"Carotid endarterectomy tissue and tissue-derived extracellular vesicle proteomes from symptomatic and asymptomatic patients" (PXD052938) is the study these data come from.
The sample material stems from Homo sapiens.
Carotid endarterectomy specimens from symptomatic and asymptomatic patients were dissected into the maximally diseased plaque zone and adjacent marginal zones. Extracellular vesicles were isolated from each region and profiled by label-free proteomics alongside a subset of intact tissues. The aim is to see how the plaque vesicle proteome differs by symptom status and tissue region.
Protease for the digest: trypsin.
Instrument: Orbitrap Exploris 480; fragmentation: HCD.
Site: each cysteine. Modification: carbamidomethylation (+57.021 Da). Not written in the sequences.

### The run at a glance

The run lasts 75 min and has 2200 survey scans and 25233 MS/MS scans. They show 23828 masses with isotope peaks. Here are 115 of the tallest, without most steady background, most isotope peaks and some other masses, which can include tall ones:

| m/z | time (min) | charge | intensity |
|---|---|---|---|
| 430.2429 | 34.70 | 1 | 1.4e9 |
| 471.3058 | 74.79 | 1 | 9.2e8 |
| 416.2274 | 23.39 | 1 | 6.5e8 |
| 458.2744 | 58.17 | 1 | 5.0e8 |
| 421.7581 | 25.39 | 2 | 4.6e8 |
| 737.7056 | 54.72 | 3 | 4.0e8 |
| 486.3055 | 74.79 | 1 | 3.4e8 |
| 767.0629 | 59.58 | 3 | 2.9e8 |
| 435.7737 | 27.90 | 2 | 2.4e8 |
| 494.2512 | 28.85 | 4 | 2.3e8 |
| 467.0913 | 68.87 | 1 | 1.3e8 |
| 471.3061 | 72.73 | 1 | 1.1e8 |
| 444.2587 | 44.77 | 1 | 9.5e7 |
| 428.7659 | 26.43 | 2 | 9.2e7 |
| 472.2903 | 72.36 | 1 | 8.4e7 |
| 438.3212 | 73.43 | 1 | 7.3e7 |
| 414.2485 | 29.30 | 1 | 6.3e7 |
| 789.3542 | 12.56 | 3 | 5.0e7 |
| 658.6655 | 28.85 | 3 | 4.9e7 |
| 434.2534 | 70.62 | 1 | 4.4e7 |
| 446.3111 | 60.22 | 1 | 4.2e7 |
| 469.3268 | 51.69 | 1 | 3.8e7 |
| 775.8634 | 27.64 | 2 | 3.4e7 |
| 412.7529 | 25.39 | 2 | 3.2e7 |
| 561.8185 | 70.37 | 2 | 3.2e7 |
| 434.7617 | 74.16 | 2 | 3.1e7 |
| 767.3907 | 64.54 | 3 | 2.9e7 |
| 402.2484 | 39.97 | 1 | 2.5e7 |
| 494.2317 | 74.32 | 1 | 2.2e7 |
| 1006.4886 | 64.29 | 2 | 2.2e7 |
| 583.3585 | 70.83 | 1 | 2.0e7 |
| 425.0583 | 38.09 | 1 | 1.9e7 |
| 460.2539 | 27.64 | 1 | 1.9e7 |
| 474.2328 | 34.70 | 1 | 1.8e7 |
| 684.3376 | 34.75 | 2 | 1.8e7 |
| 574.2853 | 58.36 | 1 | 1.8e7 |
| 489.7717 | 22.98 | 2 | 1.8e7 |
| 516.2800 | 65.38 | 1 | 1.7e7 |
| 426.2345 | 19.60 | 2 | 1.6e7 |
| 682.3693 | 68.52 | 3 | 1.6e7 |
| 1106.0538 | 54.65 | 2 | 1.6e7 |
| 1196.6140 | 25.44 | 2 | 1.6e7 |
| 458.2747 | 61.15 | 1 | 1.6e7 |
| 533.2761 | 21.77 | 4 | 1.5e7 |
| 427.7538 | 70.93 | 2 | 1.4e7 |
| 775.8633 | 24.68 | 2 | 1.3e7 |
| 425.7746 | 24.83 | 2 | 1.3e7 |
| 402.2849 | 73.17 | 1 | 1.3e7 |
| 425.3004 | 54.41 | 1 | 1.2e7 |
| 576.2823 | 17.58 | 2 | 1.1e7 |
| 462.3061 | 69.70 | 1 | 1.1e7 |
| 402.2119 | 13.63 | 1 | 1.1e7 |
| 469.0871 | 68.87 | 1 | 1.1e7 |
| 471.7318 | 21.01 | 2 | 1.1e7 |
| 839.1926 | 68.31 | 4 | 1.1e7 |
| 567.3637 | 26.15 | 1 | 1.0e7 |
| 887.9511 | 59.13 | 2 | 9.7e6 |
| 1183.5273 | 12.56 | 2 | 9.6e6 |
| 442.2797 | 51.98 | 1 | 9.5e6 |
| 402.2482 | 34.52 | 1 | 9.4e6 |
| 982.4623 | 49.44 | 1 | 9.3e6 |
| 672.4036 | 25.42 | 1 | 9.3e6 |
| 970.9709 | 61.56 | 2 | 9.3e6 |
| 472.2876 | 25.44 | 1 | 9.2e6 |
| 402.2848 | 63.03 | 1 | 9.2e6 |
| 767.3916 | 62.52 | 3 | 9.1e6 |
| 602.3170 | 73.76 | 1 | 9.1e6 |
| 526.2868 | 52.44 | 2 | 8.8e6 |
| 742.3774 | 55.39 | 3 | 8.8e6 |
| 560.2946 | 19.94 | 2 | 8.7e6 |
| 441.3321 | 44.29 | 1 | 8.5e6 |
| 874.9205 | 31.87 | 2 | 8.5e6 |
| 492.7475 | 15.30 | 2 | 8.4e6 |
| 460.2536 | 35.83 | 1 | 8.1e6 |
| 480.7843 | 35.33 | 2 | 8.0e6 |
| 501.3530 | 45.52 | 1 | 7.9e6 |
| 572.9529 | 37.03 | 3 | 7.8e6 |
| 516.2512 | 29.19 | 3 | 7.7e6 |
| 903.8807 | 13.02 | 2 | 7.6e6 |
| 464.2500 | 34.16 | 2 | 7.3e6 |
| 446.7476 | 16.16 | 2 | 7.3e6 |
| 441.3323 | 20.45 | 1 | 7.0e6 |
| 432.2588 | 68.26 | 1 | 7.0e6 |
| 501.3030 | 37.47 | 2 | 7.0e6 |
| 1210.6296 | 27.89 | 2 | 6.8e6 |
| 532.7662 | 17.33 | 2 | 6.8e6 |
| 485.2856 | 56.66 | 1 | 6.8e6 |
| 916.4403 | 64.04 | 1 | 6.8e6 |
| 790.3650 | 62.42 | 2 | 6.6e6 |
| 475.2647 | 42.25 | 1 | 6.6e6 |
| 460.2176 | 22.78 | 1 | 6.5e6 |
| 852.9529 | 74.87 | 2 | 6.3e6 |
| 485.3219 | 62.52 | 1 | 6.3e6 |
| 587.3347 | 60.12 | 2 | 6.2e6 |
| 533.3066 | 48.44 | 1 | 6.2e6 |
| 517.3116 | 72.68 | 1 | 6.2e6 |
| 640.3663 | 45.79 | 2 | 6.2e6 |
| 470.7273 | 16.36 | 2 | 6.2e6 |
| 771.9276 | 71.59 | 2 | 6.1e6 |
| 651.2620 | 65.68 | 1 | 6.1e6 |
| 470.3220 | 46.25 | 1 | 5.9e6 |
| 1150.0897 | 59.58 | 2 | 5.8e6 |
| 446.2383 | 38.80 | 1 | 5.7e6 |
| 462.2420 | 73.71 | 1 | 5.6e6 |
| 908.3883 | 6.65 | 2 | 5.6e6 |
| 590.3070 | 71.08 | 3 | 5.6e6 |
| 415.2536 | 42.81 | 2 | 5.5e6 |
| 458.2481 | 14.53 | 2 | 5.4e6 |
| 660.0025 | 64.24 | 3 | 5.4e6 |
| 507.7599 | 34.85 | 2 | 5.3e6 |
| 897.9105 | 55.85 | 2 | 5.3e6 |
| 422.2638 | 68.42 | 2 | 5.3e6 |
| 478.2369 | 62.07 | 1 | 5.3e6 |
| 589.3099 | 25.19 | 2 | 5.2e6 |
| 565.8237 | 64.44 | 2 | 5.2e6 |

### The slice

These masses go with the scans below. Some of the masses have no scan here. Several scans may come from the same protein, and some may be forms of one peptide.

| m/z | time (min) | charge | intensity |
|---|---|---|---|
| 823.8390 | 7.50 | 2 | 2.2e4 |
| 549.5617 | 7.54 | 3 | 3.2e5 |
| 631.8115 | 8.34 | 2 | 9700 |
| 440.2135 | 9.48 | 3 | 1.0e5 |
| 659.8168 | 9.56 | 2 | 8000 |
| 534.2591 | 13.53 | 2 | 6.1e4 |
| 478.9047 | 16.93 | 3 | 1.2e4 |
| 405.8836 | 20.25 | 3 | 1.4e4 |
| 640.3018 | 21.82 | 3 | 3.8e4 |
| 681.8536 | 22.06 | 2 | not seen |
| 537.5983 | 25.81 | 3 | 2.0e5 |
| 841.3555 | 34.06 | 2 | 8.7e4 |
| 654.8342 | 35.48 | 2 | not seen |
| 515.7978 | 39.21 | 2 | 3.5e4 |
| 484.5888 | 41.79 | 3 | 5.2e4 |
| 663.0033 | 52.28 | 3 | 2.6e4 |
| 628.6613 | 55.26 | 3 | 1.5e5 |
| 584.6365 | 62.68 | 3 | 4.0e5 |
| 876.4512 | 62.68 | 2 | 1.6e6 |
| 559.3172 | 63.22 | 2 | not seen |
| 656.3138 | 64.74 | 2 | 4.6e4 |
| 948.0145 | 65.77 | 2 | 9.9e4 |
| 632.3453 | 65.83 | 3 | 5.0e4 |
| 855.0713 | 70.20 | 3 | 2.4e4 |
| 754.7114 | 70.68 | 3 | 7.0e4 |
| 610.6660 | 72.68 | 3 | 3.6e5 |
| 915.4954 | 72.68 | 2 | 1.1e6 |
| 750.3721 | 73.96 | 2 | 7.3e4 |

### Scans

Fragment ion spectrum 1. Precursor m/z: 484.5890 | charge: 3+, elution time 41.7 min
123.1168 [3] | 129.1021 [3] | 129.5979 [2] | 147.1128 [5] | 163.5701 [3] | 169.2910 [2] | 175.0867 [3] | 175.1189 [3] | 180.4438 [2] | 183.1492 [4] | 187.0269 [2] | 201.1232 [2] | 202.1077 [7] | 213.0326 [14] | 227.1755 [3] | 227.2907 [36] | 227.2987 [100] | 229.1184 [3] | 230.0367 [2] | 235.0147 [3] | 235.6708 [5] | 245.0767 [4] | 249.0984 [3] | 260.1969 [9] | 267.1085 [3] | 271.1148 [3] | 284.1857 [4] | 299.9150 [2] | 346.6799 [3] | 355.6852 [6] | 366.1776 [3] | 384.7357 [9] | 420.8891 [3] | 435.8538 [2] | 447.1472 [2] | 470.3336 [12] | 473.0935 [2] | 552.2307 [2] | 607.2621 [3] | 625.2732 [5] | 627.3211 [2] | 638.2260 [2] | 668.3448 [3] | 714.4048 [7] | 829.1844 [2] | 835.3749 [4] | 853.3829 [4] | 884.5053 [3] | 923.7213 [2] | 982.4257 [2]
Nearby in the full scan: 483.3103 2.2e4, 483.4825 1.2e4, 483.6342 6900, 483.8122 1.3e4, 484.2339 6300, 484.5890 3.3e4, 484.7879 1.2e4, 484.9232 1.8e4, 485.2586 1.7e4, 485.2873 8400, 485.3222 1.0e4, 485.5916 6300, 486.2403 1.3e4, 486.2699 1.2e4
Labelled peaks: 147.1128 y1 +K, 260.1969 y2 +L, 470.3336 y4 +PL, 235.6708 y4 2+, 714.4048 y6 +DE, 884.5053 y8 +GL, 229.1184 b2 +VE, 366.1776 b3 +H, 625.2732 b5 +W[Oxidation]G, 853.3829 b7 +LD, 982.4257 b8 +E, 129.1021 y1-H2O, 607.2621 b5-H2O, 835.3749 b7-H2O, 201.1232 a2
Proposed peptide: VEHW[Oxidation]GLDEPLLK
Estimated probability: 0.75
Alternative assignments: none
Source protein: HLA class II histocompatibility antigen, DR alpha chain (HLA-DRA, P01903) (or a close relative), if the peptide is right

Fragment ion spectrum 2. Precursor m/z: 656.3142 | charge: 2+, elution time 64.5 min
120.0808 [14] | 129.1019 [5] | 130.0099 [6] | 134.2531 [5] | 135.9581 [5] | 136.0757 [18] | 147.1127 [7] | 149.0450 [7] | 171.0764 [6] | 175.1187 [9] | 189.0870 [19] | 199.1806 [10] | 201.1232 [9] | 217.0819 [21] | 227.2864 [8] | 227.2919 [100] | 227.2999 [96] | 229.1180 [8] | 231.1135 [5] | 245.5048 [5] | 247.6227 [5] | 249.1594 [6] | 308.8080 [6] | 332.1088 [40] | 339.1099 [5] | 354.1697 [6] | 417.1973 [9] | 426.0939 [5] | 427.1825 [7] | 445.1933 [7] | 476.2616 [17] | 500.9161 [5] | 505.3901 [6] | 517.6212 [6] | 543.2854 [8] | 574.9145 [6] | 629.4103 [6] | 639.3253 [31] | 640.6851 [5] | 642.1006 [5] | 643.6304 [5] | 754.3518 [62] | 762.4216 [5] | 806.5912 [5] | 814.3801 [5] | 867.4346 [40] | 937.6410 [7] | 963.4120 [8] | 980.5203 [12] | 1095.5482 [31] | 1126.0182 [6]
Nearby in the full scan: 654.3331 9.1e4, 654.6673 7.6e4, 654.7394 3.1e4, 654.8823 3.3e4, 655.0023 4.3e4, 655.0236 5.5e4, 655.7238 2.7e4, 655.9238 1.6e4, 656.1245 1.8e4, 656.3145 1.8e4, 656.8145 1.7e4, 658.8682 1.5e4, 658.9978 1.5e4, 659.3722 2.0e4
Labelled peaks: 175.1187 y1 +R, 476.2616 y4 +GPF, 639.3253 y5 +Y, 754.3518 y6 +D, 867.4346 y7 +L, 980.5203 y8 +L, 1095.5482 y9 +D, 217.0819 b2 +SE, 332.1088 b3 +D, 445.1933 b4 +L, 427.1825 b4-H2O, 189.0870 a2, 417.1973 a4, 201.1232 DL-CO internal, 229.1180 DL internal, 120.0808 imm(F), 136.0757 imm(Y)
Proposed peptide: SEDLLDYGPFR
Estimated probability: 0.99
Alternative assignments: none
Source protein: Dolichyl-diphosphooligosaccharide--protein glycosyltransferase subunit 1 (RPN1, P04843)

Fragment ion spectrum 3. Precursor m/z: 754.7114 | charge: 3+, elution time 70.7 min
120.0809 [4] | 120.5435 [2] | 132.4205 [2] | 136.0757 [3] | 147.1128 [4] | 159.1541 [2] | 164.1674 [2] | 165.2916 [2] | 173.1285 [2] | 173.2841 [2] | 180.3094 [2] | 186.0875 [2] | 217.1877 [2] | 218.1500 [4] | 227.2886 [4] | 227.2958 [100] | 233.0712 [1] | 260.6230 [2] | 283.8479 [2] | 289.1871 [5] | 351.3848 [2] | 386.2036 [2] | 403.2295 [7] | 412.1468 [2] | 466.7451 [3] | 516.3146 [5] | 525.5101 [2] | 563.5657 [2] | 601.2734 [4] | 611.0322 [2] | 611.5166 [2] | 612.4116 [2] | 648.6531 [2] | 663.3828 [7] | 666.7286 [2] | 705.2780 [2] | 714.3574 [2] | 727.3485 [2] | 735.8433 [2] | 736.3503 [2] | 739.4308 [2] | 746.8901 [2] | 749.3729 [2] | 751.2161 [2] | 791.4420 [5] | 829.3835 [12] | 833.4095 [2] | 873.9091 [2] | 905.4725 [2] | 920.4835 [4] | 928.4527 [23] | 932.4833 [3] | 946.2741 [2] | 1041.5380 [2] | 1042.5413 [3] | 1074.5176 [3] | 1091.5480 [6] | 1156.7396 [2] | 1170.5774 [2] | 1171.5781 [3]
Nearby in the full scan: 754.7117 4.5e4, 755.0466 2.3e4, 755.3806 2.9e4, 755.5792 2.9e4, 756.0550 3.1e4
Labelled peaks: 147.1128 y1 +K, 218.1500 y2 +A, 289.1871 y3 +A, 403.2295 y4 +N, 516.3146 y5 +I, 663.3828 y6 +F, 791.4420 y7 +Q, 920.4835 y8 +E, 1091.5480 y10 +GN, 735.8433 y13 2+ +VLE[Cation:Ca], 1171.5781 b10, 736.3503 b13 2+ +GNE, 873.9091 b15 2+ +QF, 386.2036 y4-NH3, 1074.5176 y10-NH3, 120.0809 imm(F)
Proposed peptide: LGEHNIKVLEGNEQFINAAK, carrying a calcium ion in place of two protons (+37.947 Da) at an undetermined site
Estimated probability: 0.90
Alternative assignments: none
Source protein: Trypsin-3 (PRSS3, P35030)

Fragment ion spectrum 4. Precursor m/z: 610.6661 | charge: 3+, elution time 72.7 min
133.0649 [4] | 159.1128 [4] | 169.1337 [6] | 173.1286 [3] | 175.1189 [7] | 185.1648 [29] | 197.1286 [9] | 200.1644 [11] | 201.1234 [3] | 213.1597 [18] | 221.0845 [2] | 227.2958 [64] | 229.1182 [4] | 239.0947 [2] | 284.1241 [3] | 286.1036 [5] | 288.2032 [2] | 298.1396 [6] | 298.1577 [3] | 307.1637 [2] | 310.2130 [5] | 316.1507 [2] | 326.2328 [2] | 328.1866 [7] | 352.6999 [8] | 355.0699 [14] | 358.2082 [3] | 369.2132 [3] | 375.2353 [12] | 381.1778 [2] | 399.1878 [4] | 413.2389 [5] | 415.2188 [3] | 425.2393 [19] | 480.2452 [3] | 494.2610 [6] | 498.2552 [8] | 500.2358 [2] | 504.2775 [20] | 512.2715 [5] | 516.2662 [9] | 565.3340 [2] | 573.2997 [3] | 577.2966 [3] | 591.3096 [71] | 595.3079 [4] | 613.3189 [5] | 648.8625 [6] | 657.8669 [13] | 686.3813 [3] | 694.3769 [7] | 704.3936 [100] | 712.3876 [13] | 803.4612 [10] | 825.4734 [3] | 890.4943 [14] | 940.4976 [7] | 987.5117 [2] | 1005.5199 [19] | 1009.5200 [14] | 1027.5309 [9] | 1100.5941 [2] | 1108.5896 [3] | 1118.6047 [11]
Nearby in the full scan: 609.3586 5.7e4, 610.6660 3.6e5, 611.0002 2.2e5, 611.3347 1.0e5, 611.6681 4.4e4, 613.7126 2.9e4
Labelled peaks: 175.1189 y1 +R, 288.2032 y2 +L, 375.2353 y3 +S, 504.2775 y4 +E, 591.3096 y5 +S, 704.3936 y6 +L, 352.6999 y6 2+, 803.4612 y7 +V, 890.4943 y8 +S, 1005.5199 y9 +D, 1118.6047 y10 +L, 657.8669 y12 2+ +PV, 213.1597 b2 +VL, 328.1866 b3 +D, 415.2188 b4 +S, 516.2662 b5 +T, 613.3189 b6 +P, 712.3876 b7 +V, 825.4734 b8 +L, 940.4976 b9 +D, 1027.5309 b10 +S, 358.2082 y3-NH3, 573.2997 y5-H2O, 686.3813 y6-H2O, 987.5117 y9-H2O, 494.2610 y9-H2O 2+, 1100.5941 y10-H2O, 648.8625 y12-H2O 2+, 498.2552 b5-H2O, 595.3079 b6-H2O, 694.3769 b7-H2O, 1009.5200 b10-H2O, 1108.5896 b11-H2O, 185.1648 a2, 169.1337 PV-CO internal, 173.1286 LS-CO internal, 197.1286 PV internal, 201.1234 LS internal, 229.1182 LD internal, 298.1396 LDS-H2O internal, 310.2130 PVL internal, 316.1507 LDS internal, 425.2393 PVLD internal, 512.2715 PVLDS internal
Proposed peptide: VLDSTPVLDSVLSESLR
Estimated probability: 0.99
Alternative assignments: none
Source protein: Prostacyclin synthase (PTGIS, Q16647)

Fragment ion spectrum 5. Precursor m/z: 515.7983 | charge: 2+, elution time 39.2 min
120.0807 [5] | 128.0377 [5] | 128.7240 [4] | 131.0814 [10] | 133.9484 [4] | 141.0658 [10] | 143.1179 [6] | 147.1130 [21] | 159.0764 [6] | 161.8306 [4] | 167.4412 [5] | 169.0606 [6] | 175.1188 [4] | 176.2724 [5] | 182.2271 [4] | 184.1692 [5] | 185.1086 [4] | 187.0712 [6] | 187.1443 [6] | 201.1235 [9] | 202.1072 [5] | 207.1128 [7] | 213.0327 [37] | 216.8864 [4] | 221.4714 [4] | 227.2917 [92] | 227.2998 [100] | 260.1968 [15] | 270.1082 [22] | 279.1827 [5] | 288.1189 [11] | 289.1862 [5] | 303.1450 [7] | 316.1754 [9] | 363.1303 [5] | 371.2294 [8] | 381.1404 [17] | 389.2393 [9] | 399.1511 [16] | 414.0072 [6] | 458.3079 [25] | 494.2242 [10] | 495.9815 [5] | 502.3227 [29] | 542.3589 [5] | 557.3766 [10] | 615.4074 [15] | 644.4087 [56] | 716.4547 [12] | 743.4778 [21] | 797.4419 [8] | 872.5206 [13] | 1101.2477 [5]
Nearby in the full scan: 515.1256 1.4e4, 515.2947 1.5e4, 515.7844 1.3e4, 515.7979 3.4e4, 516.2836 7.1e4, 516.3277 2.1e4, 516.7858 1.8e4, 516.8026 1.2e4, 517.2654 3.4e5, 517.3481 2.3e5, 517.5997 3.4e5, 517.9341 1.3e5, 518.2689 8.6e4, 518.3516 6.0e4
Labelled peaks: 175.1188 y1 +R, 458.3079 y4 +GLL, 557.3766 y5 +V, 644.4087 y6 +S, 743.4778 y7 +V, 872.5206 y8 +E, 159.0764 b2 +GT, 288.1189 b3 +E, 141.0658 b2-H2O, 270.1082 b3-H2O, 131.0814 a2
Proposed peptide: GTEVSVGLLR
Estimated probability: 0.99
Alternative assignments: none
Source protein: Integrin alpha-10 (ITGA10, O75578)
Likely interfering peptide: EGETIIELK (2+), giving 147.1130 y1, 187.0712 b2, 260.1968 y2, 389.2393 y3, 502.3227 y4, 615.4074 y5, 716.4547 y6

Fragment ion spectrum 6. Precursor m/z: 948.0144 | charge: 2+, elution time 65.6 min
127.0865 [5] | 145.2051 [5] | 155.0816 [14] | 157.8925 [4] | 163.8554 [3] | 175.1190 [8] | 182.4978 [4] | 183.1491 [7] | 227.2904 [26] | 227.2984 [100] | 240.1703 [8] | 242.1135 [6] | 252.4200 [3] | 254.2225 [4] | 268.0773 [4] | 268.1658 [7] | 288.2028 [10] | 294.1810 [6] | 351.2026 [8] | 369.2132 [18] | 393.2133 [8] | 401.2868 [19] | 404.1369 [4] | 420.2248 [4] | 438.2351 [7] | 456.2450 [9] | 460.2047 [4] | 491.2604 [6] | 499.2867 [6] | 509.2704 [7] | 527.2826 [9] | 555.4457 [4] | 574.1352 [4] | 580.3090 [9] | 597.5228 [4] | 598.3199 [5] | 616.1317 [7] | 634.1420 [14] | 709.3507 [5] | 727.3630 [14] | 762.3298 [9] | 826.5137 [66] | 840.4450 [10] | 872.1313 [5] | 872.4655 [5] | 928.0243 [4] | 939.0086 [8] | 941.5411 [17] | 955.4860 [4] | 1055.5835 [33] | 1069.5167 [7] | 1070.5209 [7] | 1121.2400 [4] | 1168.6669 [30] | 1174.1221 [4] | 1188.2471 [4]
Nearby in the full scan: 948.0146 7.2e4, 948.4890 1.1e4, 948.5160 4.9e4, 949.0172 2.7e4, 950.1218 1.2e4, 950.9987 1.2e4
Labelled peaks: 175.1190 y1 +R, 288.2028 y2 +L, 401.2868 y3 +L, 826.5137 y7, 941.5411 y8 +D, 1055.5835 y9 +N, 1168.6669 y10 +L, 155.0816 b2 +GP, 268.1658 b3 +I, 369.2132 b4 +T, 456.2450 b5 +S, 527.2826 b6 +A, 598.3199 b7 +A, 727.3630 b8 +E, 840.4450 b9 +L, 1069.5167 b11 +ND, 351.2026 b4-H2O, 438.2351 b5-H2O, 509.2704 b6-H2O, 580.3090 b7-H2O, 709.3507 b8-H2O, 127.0865 a2, 240.1703 a3, 499.2867 a6, 939.0086 precursor-H2O 2+, 1070.5209 b11 13C
Proposed peptide: GPITSAAELNDPQSILLR
Estimated probability: 0.99
Alternative assignments: none
Source protein: Endoglin (ENG, P17813)

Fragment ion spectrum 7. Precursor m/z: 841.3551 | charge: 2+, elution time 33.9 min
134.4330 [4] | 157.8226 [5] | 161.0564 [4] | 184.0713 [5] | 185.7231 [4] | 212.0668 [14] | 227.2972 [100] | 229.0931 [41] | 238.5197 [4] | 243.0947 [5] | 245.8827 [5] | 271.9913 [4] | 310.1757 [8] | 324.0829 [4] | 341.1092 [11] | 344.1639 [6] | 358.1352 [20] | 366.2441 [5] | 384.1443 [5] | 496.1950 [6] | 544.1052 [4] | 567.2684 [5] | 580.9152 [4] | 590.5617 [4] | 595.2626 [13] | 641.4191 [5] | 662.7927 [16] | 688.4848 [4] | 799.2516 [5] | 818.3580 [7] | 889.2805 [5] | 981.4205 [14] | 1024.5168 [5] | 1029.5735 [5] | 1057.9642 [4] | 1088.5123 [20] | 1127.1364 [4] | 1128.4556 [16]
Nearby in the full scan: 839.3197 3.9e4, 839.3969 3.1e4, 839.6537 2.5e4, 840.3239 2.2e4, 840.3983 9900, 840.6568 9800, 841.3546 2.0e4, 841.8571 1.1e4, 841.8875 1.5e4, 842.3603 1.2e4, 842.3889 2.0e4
Labelled peaks: 310.1757 y2 +YK, 818.3580 y6, 981.4205 y7 +Y, 662.7927 y10 2+ +PVM[Oxidation], 229.0931 b2 +NN, 358.1352 b3 +E, 212.0668 b2-NH3, 341.1092 b3-NH3, 344.1639 PVM[Oxidation] internal
Proposed peptide: NNEPVM[Oxidation]YTYDEYK
Estimated probability: 0.99
Alternative assignments: none
Source protein: Collagen alpha-1(VIII) chain (COL8A1, P27658)

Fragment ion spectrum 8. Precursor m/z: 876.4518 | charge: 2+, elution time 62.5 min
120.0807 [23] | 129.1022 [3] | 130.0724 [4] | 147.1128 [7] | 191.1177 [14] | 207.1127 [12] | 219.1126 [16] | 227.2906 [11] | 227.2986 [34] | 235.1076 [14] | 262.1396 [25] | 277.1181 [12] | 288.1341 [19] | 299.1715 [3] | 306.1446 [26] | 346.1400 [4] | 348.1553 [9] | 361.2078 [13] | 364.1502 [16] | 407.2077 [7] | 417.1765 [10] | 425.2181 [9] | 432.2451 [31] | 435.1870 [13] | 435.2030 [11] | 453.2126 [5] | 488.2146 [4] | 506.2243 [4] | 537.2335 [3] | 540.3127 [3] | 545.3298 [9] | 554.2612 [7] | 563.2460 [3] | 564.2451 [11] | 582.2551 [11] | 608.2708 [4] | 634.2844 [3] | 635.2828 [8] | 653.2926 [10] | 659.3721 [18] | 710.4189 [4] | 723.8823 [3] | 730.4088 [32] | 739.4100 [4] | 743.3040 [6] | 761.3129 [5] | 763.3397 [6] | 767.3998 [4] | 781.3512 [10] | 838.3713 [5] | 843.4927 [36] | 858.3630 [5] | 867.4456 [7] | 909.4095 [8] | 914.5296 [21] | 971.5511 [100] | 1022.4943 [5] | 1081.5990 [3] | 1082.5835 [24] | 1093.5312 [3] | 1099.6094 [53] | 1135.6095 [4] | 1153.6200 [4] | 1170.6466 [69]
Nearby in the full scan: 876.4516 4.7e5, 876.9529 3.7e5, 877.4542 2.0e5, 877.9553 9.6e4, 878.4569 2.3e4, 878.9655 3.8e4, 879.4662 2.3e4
Labelled peaks: 147.1128 y1 +K, 262.1396 y2 +D, 361.2078 y3 +V, 432.2451 y4 +A, 545.3298 y5 +I, 659.3721 y6 +N, 730.4088 y7 +A, 843.4927 y8 +L, 914.5296 y9 +A, 971.5511 y10 +G, 1099.6094 y11 +Q, 1170.6466 y12 +A, 723.8823 y14 2+ +FE, 767.3998 y15 2+ +S, 219.1126 b2 +FA, 306.1446 b3 +S, 453.2126 b4 +F, 582.2551 b5 +E, 653.2926 b6 +A, 781.3512 b7 +Q, 838.3713 b8 +G, 909.4095 b9 +A, 1022.4943 b10 +L, 1093.5312 b11 +A, 129.1022 y1-H2O, 1081.5990 y11-H2O, 1082.5835 y11-NH3, 1153.6200 y12-NH3, 288.1341 b3-H2O, 435.2030 b4-H2O, 564.2451 b5-H2O, 635.2828 b6-H2O, 763.3397 b7-H2O, 191.1177 a2, 425.2181 a4, 554.2612 a5, 867.4456 precursor-H2O 2+, 207.1127 SF-CO internal, 235.1076 SF internal, 277.1181 FE internal, 299.1715 LAN internal, 346.1400 SFE-H2O internal, 348.1553 FEA internal, 364.1502 SFE internal, 435.1870 ASFE internal, 120.0807 imm(F)
Proposed peptide: FASFEAQGALANIAVDK
Estimated probability: 0.99
Alternative assignments: none
Source protein: HLA class II histocompatibility antigen, DR alpha chain (HLA-DRA, P01903)

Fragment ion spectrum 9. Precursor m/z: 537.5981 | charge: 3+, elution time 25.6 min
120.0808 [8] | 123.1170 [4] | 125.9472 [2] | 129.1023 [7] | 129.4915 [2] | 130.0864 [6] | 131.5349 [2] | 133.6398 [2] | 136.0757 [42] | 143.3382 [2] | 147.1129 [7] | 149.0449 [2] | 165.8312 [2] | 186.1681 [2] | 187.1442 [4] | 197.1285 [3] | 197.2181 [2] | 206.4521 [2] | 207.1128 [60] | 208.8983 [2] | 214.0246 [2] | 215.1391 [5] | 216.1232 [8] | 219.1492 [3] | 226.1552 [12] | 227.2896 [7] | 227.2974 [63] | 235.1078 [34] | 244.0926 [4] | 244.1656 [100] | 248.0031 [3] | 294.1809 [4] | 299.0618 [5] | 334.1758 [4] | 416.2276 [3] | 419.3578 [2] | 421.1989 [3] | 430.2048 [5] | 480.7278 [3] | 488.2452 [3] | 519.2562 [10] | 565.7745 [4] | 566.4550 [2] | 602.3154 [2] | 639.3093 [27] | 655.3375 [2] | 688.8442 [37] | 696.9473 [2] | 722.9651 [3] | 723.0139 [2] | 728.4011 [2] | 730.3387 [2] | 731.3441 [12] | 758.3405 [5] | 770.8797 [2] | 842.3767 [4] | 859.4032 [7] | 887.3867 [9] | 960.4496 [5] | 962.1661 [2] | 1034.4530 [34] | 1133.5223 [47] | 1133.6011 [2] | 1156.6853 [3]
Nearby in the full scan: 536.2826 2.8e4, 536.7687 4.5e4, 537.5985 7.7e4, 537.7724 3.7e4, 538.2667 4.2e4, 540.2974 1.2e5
Labelled peaks: 147.1129 y1 +K, 244.1656 y2 +P, 602.3154 y6, 565.7745 y10 2+, 639.3093 y11 2+ +F, 688.8442 y12 2+ +V, 235.1078 b2 +AY, 334.1758 b3 +V, 129.1023 y1-H2O, 130.0864 y1-NH3, 226.1552 y2-H2O, 207.1128 a2, 244.0926 DQ internal, 120.0808 imm(F), 136.0757 imm(Y)
Proposed peptide: AYVFERDQSVGDPK
Estimated probability: 0.90
Alternative assignments: none
Source protein: Lysosome membrane protein 2 (SCARB2, Q14108)

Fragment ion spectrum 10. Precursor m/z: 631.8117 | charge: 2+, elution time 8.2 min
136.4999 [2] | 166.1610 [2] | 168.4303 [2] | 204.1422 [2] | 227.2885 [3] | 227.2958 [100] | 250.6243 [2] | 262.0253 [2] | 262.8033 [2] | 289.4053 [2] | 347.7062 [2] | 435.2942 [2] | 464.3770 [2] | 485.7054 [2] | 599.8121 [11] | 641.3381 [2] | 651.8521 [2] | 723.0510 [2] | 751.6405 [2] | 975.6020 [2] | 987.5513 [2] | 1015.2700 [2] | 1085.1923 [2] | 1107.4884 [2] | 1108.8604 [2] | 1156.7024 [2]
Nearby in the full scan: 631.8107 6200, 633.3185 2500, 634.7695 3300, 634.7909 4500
Labelled peaks: nothing assigned
Proposed peptide: no confident match

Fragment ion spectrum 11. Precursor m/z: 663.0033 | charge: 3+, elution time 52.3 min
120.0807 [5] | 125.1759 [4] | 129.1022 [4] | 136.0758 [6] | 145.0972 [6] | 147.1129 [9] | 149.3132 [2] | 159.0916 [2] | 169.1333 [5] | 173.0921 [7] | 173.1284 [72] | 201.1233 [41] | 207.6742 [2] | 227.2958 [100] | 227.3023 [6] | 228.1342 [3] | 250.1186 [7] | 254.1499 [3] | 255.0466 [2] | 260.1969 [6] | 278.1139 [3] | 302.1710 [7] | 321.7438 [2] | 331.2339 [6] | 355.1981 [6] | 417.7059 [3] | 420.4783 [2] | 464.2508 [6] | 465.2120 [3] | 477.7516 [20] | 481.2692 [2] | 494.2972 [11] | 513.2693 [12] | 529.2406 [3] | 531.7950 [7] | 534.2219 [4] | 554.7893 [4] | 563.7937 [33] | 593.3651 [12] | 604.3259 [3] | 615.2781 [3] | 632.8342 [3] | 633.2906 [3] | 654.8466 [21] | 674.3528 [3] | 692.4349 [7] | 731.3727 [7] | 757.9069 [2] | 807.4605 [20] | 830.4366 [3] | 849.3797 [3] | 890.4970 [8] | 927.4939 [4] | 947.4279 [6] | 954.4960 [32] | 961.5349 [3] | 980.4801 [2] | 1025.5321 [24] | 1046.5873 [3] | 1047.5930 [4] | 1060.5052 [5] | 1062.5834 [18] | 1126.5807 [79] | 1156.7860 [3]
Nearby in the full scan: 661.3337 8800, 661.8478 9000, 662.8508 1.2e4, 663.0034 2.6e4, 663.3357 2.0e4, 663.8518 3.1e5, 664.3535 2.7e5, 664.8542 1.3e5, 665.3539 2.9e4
Labelled peaks: 147.1129 y1 +K, 674.3528 y6, 731.3727 y7 +G, 830.4366 y8 +V, 927.4939 y9 +P, 464.2508 y9 2+, 529.2406 b4, 947.4279 b8, 1060.5052 b9 +L, 129.1022 y1-H2O, 465.2120 b8-H2O 2+, 120.0807 imm(F), 136.0758 imm(Y)
Proposed peptide: YEVHPYGTLPVGPGPEFK
Estimated probability: 0.90
Alternative assignments: none
Source protein: Integrin alpha-10 (ITGA10, O75578)
Likely interfering peptide: TVTAM[Oxidation]DVVYALK (2+), giving 201.1233 b2, 260.1969 y2, 302.1710 b3, 331.2339 y3, 494.2972 y4, 593.3651 y5, 692.4349 y6, 807.4605 y7, 954.4960 y8, 1025.5321 y9, 1126.5807 y10

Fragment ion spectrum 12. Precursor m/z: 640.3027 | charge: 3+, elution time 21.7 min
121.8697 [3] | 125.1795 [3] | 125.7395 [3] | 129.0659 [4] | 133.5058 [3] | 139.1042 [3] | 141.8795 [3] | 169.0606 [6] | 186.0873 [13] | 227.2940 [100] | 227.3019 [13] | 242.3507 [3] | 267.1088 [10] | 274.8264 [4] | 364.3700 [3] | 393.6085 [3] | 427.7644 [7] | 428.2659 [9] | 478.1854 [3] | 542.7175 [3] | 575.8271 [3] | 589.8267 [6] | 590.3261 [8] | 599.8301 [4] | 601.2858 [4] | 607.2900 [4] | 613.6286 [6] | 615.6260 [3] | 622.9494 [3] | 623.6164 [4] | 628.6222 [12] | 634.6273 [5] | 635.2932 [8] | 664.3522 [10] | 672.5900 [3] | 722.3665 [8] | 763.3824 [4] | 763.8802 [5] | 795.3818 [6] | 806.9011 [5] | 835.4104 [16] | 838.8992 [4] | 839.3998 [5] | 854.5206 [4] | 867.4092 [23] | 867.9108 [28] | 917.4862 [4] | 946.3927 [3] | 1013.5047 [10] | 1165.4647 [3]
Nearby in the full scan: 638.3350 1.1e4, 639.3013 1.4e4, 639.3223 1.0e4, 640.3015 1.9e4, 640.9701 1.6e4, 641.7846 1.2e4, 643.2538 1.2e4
Labelled peaks: 854.5206 y7, 427.7644 y7 2+, 599.8301 y11 2+, 664.3522 y12 2+ +E, 795.3818 y14 2+ +M[Oxidation]D, 838.8992 y15 2+ +S, 867.4092 y16 2+ +G, 186.0873 b2 +GQ, 763.3824 y14-CH4SO 2+, 806.9011 y15-CH4SO 2+, 835.4104 y16-CH4SO 2+, 169.0606 b2-NH3, 634.6273 precursor-NH3 3+, 763.8802 y14-CH4SO 2+ 13C, 839.3998 y15 2+ 13C, 867.9108 y16 2+ 13C
Proposed peptide: GQGSM[Oxidation]DEGTADERAPLIR
Estimated probability: 0.90
Alternative assignments: none
Source protein: Lysosome membrane protein 2 (SCARB2, Q14108)

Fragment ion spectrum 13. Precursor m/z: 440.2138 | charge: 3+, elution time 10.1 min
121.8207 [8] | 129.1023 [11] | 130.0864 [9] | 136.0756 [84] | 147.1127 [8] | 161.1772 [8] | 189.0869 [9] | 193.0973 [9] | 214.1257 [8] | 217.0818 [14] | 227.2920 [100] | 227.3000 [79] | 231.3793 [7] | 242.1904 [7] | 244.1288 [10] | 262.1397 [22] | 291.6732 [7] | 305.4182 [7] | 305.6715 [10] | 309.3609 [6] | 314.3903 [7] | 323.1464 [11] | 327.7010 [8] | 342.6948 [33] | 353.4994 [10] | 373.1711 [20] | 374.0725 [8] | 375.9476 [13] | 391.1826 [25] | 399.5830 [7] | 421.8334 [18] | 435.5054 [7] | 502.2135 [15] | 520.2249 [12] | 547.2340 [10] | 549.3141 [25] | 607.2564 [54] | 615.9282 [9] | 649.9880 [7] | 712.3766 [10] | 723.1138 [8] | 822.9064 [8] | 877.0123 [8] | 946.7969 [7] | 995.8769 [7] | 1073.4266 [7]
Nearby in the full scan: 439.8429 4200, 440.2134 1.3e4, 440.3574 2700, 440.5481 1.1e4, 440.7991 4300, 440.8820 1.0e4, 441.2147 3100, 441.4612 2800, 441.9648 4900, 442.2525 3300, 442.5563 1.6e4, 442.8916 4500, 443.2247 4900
Labelled peaks: 147.1127 y1 +K, 262.1397 y2 +D, 391.1826 y3 +E, 520.2249 y4 +E, 607.2564 y5 +S, 549.3141 b6, 712.3766 b7 +Y, 129.1023 y1-H2O, 130.0864 y1-NH3, 244.1288 y2-H2O, 373.1711 y3-H2O, 502.2135 y4-H2O, 323.1464 HGAG internal, 136.0756 imm(Y)
Proposed peptide: IIHGAGYSEEDK
Estimated probability: 0.99
Alternative assignments: none
Source protein: Guanine nucleotide-binding protein subunit alpha-11 (GNA11, P29992)

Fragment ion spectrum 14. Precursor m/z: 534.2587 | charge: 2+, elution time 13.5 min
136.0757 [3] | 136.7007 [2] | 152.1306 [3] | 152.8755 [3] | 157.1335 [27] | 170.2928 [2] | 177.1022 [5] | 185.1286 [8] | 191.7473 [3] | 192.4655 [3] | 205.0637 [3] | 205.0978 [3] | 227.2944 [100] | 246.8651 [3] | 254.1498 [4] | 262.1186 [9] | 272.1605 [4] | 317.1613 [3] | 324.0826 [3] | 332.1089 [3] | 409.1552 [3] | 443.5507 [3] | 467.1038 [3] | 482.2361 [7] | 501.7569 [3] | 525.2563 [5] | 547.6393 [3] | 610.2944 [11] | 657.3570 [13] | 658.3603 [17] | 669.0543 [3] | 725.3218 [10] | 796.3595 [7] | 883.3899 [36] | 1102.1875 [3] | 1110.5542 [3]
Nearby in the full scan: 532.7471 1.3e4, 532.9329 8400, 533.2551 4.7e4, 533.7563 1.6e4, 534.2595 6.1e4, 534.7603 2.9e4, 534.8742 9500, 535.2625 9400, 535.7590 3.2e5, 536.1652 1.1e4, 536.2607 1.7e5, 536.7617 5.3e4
Labelled peaks: 482.2361 y4, 610.2944 y5 +Q, 725.3218 y6 +D, 796.3595 y7 +A, 883.3899 y8 +S, 185.1286 b2 +AL, 272.1605 b3 +S, 254.1498 b3-H2O, 157.1335 a2, 525.2563 precursor-H2O 2+, 136.0757 imm(Y)
Proposed peptide: ALSADQGSYR
Estimated probability: 0.99
Alternative assignments: none
Source protein: Prostaglandin F2 receptor negative regulator (PTGFRN, Q9P2B2)

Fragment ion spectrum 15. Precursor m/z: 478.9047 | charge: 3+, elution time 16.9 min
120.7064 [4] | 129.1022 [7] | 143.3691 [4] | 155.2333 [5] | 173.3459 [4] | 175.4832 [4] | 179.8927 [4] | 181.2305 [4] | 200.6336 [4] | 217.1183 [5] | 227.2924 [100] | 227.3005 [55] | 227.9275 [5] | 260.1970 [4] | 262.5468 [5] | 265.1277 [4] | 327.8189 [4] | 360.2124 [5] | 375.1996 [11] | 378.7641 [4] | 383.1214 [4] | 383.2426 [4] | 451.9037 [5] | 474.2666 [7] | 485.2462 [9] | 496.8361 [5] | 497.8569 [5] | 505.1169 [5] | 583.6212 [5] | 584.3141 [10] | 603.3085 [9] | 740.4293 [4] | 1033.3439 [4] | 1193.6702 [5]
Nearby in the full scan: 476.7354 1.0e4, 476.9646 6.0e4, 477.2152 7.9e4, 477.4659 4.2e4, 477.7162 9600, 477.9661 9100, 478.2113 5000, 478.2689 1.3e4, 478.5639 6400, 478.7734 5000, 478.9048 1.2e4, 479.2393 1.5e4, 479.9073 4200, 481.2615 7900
Labelled peaks: 375.1996 y3 +EAR, 474.2666 y4 +V, 603.3085 y5 +E, 485.2462 b4, 584.3141 b5 +V
Proposed peptide: DNRVVTM[Oxidation]EVEAR
Estimated probability: 0.90
Alternative assignments: none
Source protein: Copine-1 (CPNE1, Q99829)

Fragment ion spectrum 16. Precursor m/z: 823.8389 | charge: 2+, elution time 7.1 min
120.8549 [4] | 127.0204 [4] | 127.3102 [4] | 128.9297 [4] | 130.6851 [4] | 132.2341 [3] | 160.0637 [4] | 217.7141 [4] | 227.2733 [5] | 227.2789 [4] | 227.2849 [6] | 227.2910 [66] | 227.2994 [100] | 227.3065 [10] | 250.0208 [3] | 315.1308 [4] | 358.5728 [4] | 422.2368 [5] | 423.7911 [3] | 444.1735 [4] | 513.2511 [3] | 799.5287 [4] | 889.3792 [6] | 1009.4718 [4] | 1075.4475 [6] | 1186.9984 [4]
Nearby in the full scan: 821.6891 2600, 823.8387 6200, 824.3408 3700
Labelled peaks: 889.3792 y7, 1075.4475 y9 +GE, 315.1308 b3 +ENA, 444.1735 b4 +E
Proposed peptide: ENAEQGEVDM[Oxidation]ESHR
Estimated probability: 0.90
Alternative assignments: none
Source protein: CD99 antigen (CD99, P14209)

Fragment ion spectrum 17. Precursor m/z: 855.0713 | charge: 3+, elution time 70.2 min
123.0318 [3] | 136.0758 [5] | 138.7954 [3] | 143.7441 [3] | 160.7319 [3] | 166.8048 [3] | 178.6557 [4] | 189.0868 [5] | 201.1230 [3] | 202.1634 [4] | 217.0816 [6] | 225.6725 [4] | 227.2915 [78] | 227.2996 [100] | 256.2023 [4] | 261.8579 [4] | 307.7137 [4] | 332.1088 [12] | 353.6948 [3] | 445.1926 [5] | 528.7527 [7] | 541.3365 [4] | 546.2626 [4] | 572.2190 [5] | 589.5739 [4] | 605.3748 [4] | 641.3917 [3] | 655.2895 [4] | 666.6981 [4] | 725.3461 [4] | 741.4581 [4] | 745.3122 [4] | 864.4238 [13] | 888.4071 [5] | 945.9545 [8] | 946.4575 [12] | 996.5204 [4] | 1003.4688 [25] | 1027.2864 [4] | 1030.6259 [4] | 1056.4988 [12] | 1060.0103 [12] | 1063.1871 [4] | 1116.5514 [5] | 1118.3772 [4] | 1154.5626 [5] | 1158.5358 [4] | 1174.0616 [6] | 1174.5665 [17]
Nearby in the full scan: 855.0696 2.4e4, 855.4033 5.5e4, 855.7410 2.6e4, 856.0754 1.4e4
Compared with scan 2, this peptide measures about 1251.58 Da heavier. The peaks in common include scan 2's b2, b3 and b4.
Labelled peaks: 725.3461 y6, 888.4071 y7 +Y, 1056.4988 y9 +PA, 528.7527 y9 2+, 864.4238 y15 2+, 945.9545 y16 2+ +Y, 1003.4688 y17 2+ +D, 1060.0103 y18 2+ +L, 1116.5514 y19 2+ +L, 1174.0616 y20 2+ +D, 217.0816 b2 +SE, 332.1088 b3 +D, 445.1926 b4 +L, 655.2895 b6-H2O, 189.0868 a2, 136.0758 imm(Y), 946.4575 y16 2+ 13C
Proposed peptide: SEDLLDYGPFRDVPAYSQDTFK
Estimated probability: 0.90
Alternative assignments: none
Source protein: Dolichyl-diphosphooligosaccharide--protein glycosyltransferase subunit 1 (RPN1, P04843)

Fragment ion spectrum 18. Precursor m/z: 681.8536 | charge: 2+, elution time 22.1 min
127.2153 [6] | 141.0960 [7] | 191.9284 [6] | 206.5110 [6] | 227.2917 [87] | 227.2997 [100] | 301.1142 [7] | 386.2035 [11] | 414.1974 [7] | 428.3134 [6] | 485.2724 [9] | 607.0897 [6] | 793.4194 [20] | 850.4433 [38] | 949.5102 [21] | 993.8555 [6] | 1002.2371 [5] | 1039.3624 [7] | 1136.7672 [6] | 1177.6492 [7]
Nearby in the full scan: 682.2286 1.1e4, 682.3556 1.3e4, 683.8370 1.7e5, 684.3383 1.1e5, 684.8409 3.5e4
Labelled peaks: 793.4194 y8, 850.4433 y9 +G, 949.5102 y10 +V, 301.1142 b4, 414.1974 b5 +I, 386.2035 a5
Proposed peptide: GEGGIVGPQGPP[Oxidation]GPK
Estimated probability: 0.35
Alternative assignments: none
Source protein: Collagen alpha-1(VIII) chain (COL8A1, P27658), if the peptide is right

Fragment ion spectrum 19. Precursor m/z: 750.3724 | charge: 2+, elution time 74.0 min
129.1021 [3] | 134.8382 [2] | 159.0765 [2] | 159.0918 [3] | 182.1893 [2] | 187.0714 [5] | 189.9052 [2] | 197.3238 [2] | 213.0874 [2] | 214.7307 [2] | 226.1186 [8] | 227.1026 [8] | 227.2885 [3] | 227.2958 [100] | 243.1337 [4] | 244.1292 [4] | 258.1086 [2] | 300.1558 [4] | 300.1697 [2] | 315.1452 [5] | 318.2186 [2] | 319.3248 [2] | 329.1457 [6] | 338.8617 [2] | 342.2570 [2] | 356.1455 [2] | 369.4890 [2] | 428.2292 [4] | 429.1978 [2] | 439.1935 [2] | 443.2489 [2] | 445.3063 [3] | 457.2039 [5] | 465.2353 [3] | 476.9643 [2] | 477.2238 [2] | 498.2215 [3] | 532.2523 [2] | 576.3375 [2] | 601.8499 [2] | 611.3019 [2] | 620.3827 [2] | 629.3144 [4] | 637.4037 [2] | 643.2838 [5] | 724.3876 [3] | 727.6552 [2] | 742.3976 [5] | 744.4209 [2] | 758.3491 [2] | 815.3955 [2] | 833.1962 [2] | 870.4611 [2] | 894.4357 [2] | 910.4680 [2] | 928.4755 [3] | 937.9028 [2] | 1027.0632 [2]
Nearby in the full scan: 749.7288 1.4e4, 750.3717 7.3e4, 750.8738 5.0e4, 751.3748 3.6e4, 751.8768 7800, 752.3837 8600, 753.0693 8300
Labelled peaks: 244.1292 y2 +QP, 758.3491 y6, 187.0714 b2 +GE, 300.1558 b3 +L, 429.1978 b4 +E, 629.3144 b6 +SI, 742.3976 b7 +L, 928.4755 b8 +W, 226.1186 y2-H2O, 227.1026 y2-NH3, 356.1455 y3-NH3, 498.2215 b5-H2O, 611.3019 b6-H2O, 724.3876 b7-H2O, 910.4680 b8-H2O, 159.0765 a2, 329.1457 QAE internal, 428.2292 LWQ internal, 443.2489 LESI internal, 457.2039 QAEQ internal, 159.0918 imm(W)
Proposed peptide: GELESILWQAEQP
Estimated probability: 0.99
Alternative assignments: none
Source protein: Prostacyclin synthase (PTGIS, Q16647)

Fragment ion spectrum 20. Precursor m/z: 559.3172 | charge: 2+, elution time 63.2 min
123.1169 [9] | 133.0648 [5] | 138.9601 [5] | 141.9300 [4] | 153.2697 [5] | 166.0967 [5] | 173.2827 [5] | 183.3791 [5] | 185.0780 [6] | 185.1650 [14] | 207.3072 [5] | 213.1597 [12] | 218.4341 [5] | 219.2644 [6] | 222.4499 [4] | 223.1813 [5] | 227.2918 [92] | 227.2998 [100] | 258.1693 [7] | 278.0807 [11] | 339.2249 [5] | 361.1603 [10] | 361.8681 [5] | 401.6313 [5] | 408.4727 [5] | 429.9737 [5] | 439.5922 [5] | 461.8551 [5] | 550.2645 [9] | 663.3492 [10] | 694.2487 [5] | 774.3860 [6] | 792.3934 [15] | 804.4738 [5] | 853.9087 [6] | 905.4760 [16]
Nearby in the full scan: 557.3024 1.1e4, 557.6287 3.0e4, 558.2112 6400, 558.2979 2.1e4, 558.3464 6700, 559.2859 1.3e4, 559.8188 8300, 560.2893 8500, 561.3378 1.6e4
Labelled peaks: 550.2645 y4, 663.3492 y5 +L, 792.3934 y6 +E, 905.4760 y7 +I, 213.1597 b2 +VL, 774.3860 y6-H2O, 185.1650 a2
Proposed peptide: VLIELDKCK
Estimated probability: 0.99
Alternative assignments: none
Source protein: Rho-related GTP-binding protein RhoU (RHOU, Q7L0Q8)

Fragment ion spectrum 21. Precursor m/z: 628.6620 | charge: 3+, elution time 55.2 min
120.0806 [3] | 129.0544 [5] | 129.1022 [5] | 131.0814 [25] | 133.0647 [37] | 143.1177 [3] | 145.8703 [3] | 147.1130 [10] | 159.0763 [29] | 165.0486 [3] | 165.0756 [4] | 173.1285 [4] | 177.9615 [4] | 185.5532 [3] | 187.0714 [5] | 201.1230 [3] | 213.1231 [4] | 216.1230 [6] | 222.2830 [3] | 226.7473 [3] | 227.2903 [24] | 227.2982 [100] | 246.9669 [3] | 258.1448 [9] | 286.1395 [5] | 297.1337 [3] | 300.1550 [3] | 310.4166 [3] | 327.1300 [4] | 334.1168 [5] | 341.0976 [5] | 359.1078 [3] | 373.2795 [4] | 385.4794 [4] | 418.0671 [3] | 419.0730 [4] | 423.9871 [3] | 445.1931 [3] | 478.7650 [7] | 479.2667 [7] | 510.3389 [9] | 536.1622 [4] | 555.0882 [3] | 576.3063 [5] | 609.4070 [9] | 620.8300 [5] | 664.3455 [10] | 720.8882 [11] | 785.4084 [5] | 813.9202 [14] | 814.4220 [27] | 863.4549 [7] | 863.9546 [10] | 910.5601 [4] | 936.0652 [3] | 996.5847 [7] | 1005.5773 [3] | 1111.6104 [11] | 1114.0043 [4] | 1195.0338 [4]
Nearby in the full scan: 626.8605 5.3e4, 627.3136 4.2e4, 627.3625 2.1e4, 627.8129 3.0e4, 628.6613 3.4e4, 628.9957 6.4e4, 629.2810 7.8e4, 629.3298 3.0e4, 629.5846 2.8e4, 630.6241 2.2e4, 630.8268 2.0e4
Labelled peaks: 147.1130 y1 +K, 373.2795 y3 +LI, 510.3389 y4 +H, 609.4070 y5 +V, 996.5847 y9, 1111.6104 y10 +D, 620.8300 y11 2+ +E, 664.3455 y12 2+ +S, 720.8882 y13 2+ +L, 785.4084 y14 2+ +E, 813.9202 y15 2+ +G, 863.4549 y16 2+ +V, 159.0763 b2 +SA, 258.1448 b3 +V, 129.1022 y1-H2O, 131.0814 a2, 286.1395 VGE internal, 300.1550 GEL internal, 445.1931 LSED internal, 863.9546 y16 2+ 13C
Proposed peptide: SAVGELSEDSSNVVHLIK
Estimated probability: 0.99
Alternative assignments: none
Source protein: Integrin beta-2 (ITGB2, P05107)

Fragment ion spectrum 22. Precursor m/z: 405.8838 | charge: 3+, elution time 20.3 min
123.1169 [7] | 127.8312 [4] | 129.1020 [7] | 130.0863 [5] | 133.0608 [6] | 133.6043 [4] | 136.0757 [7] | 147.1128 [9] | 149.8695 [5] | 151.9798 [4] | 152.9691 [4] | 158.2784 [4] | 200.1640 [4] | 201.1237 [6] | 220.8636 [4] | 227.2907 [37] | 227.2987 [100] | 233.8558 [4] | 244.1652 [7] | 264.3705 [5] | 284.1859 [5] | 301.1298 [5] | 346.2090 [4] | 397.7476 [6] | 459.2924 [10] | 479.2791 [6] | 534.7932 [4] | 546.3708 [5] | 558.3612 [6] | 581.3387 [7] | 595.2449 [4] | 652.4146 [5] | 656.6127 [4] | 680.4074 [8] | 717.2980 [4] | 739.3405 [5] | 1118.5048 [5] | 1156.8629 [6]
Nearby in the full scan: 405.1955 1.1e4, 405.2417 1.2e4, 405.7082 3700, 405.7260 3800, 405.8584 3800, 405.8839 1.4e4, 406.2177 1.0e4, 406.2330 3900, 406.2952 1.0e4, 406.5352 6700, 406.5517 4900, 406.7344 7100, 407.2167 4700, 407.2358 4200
Labelled peaks: 147.1128 y1 +K, 346.2090 y3 +QA, 459.2924 y4 +I, 558.3612 y5 +V, 397.7476 y7 2+ +HV, 479.2791 y8 2+ +Y, 129.1020 y1-H2O, 130.0863 y1-NH3, 201.1237 y2-NH3, 534.7932 y9-H2O 2+, 739.3405 b6-H2O, 136.0757 imm(Y)
Proposed peptide: EEYHVVIQAK
Estimated probability: 0.99
Alternative assignments: none
Source protein: Cadherin-11 (CDH11, P55287)

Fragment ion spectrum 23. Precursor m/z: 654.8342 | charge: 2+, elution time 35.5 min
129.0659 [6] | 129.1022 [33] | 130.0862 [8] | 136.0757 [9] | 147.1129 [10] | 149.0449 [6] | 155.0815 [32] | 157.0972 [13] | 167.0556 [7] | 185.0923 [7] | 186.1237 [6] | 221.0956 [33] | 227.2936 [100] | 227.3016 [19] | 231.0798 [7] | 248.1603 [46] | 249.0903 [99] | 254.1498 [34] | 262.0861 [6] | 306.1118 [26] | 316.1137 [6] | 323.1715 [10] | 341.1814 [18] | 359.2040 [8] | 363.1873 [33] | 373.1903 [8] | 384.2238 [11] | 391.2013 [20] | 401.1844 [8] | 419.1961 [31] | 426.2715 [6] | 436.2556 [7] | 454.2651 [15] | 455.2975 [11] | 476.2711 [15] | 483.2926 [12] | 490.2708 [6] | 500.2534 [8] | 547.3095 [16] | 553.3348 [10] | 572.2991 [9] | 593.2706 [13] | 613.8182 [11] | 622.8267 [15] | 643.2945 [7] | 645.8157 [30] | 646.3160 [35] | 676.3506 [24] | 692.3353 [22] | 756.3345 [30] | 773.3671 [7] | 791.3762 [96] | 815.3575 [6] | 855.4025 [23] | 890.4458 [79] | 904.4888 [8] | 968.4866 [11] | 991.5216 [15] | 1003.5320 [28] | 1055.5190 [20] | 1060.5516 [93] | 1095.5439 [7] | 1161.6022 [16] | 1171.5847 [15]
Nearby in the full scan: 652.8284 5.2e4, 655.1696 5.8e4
Labelled peaks: 359.2040 y3 +PSR, 593.2706 y5 +SM[Oxidation], 756.3345 y6 +Y, 855.4025 y7 +V, 968.4866 y8 +L, 1055.5190 y9 +S, 155.0815 b2 +PG, 254.1498 b3 +V, 341.1814 b4 +S, 454.2651 b5 +L, 553.3348 b6 +V, 692.3353 y6-CH4SO, 419.1961 y7-H2O 2+, 904.4888 y8-CH4SO, 991.5216 y9-CH4SO, 323.1715 b4-H2O, 436.2556 b5-H2O, 426.2715 a5, 646.3160 precursor-NH3 2+, 136.0757 imm(Y)
Proposed peptide: PGVSLVYSM[Oxidation]PSR
Estimated probability: 0.98
Alternative assignments: none
Source protein: Endothelial cell-selective adhesion molecule (ESAM, Q96AP7)

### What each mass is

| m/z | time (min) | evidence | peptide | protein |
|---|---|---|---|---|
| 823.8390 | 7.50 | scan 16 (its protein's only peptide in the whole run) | ENAEQGEVDM[Oxidation]ESHR | CD99 (rests on one peptide) |
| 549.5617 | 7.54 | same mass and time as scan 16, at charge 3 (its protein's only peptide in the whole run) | ENAEQGEVDM[Oxidation]ESHR | CD99 (rests on one peptide) |
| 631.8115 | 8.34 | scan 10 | unlabelled | - |
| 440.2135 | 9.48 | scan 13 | IIHGAGYSEEDK | GNA11 |
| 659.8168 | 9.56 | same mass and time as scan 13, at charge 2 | IIHGAGYSEEDK | GNA11 |
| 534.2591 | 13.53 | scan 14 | ALSADQGSYR | PTGFRN |
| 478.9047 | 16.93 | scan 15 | DNRVVTM[Oxidation]EVEAR | CPNE1 |
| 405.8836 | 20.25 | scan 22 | EEYHVVIQAK | CDH11 |
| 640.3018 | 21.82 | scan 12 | GQGSM[Oxidation]DEGTADERAPLIR | SCARB2 |
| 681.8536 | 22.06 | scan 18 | GEGGIVGPQGPP[Oxidation]GPK (only a guess) | COL8A1, if the peptide is right |
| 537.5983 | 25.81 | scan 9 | AYVFERDQSVGDPK | SCARB2 |
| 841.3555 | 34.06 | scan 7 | NNEPVM[Oxidation]YTYDEYK | COL8A1 |
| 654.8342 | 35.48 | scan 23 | PGVSLVYSM[Oxidation]PSR | ESAM |
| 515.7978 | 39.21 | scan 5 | GTEVSVGLLR | ITGA10 |
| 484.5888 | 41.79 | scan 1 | VEHW[Oxidation]GLDEPLLK (uncertain) | HLA-DRA (or a close relative), if the peptide is right |
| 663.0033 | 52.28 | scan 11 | YEVHPYGTLPVGPGPEFK | ITGA10 |
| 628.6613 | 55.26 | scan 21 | SAVGELSEDSSNVVHLIK | ITGB2 |
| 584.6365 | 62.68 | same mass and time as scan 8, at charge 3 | FASFEAQGALANIAVDK | HLA-DRA |
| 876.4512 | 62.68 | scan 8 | FASFEAQGALANIAVDK | HLA-DRA |
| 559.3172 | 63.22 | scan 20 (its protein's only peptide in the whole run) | VLIELDKCK | RHOU (rests on one peptide) |
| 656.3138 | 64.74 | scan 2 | SEDLLDYGPFR | RPN1 |
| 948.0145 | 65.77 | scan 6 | GPITSAAELNDPQSILLR | ENG |
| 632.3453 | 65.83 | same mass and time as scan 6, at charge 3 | GPITSAAELNDPQSILLR | ENG |
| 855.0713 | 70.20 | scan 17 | SEDLLDYGPFRDVPAYSQDTFK | RPN1 |
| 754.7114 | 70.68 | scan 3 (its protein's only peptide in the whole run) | LGEHNIKVLEGNEQFINAAK and a calcium ion in place of two protons (+37.947 Da), position not fixed by the fragments | PRSS3 (rests on one peptide) |
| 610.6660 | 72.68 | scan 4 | VLDSTPVLDSVLSESLR | PTGIS |
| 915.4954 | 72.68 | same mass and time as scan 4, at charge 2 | VLDSTPVLDSVLSESLR | PTGIS |
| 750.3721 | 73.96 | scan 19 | GELESILWQAEQP | PTGIS |

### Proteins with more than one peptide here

- Scans 2 and 17: 2 peptides of Dolichyl-diphosphooligosaccharide--protein glycosyltransferase subunit 1 (RPN1, P04843). These scans cover residues 194-215 of its 607 residues.
- Scans 4 and 19: 2 peptides of Prostacyclin synthase (PTGIS, Q16647). These scans cover residues 311-323 and 334-350 of its 500 residues.
- Scans 5 and 11: 2 peptides of Integrin alpha-10 (ITGA10, O75578). These scans cover residues 952-969 and 1058-1067 of its 1167 residues.
- Scans 9 and 12: 2 peptides of Lysosome membrane protein 2 (SCARB2, Q14108). These scans cover residues 116-129 and 460-477 of its 478 residues.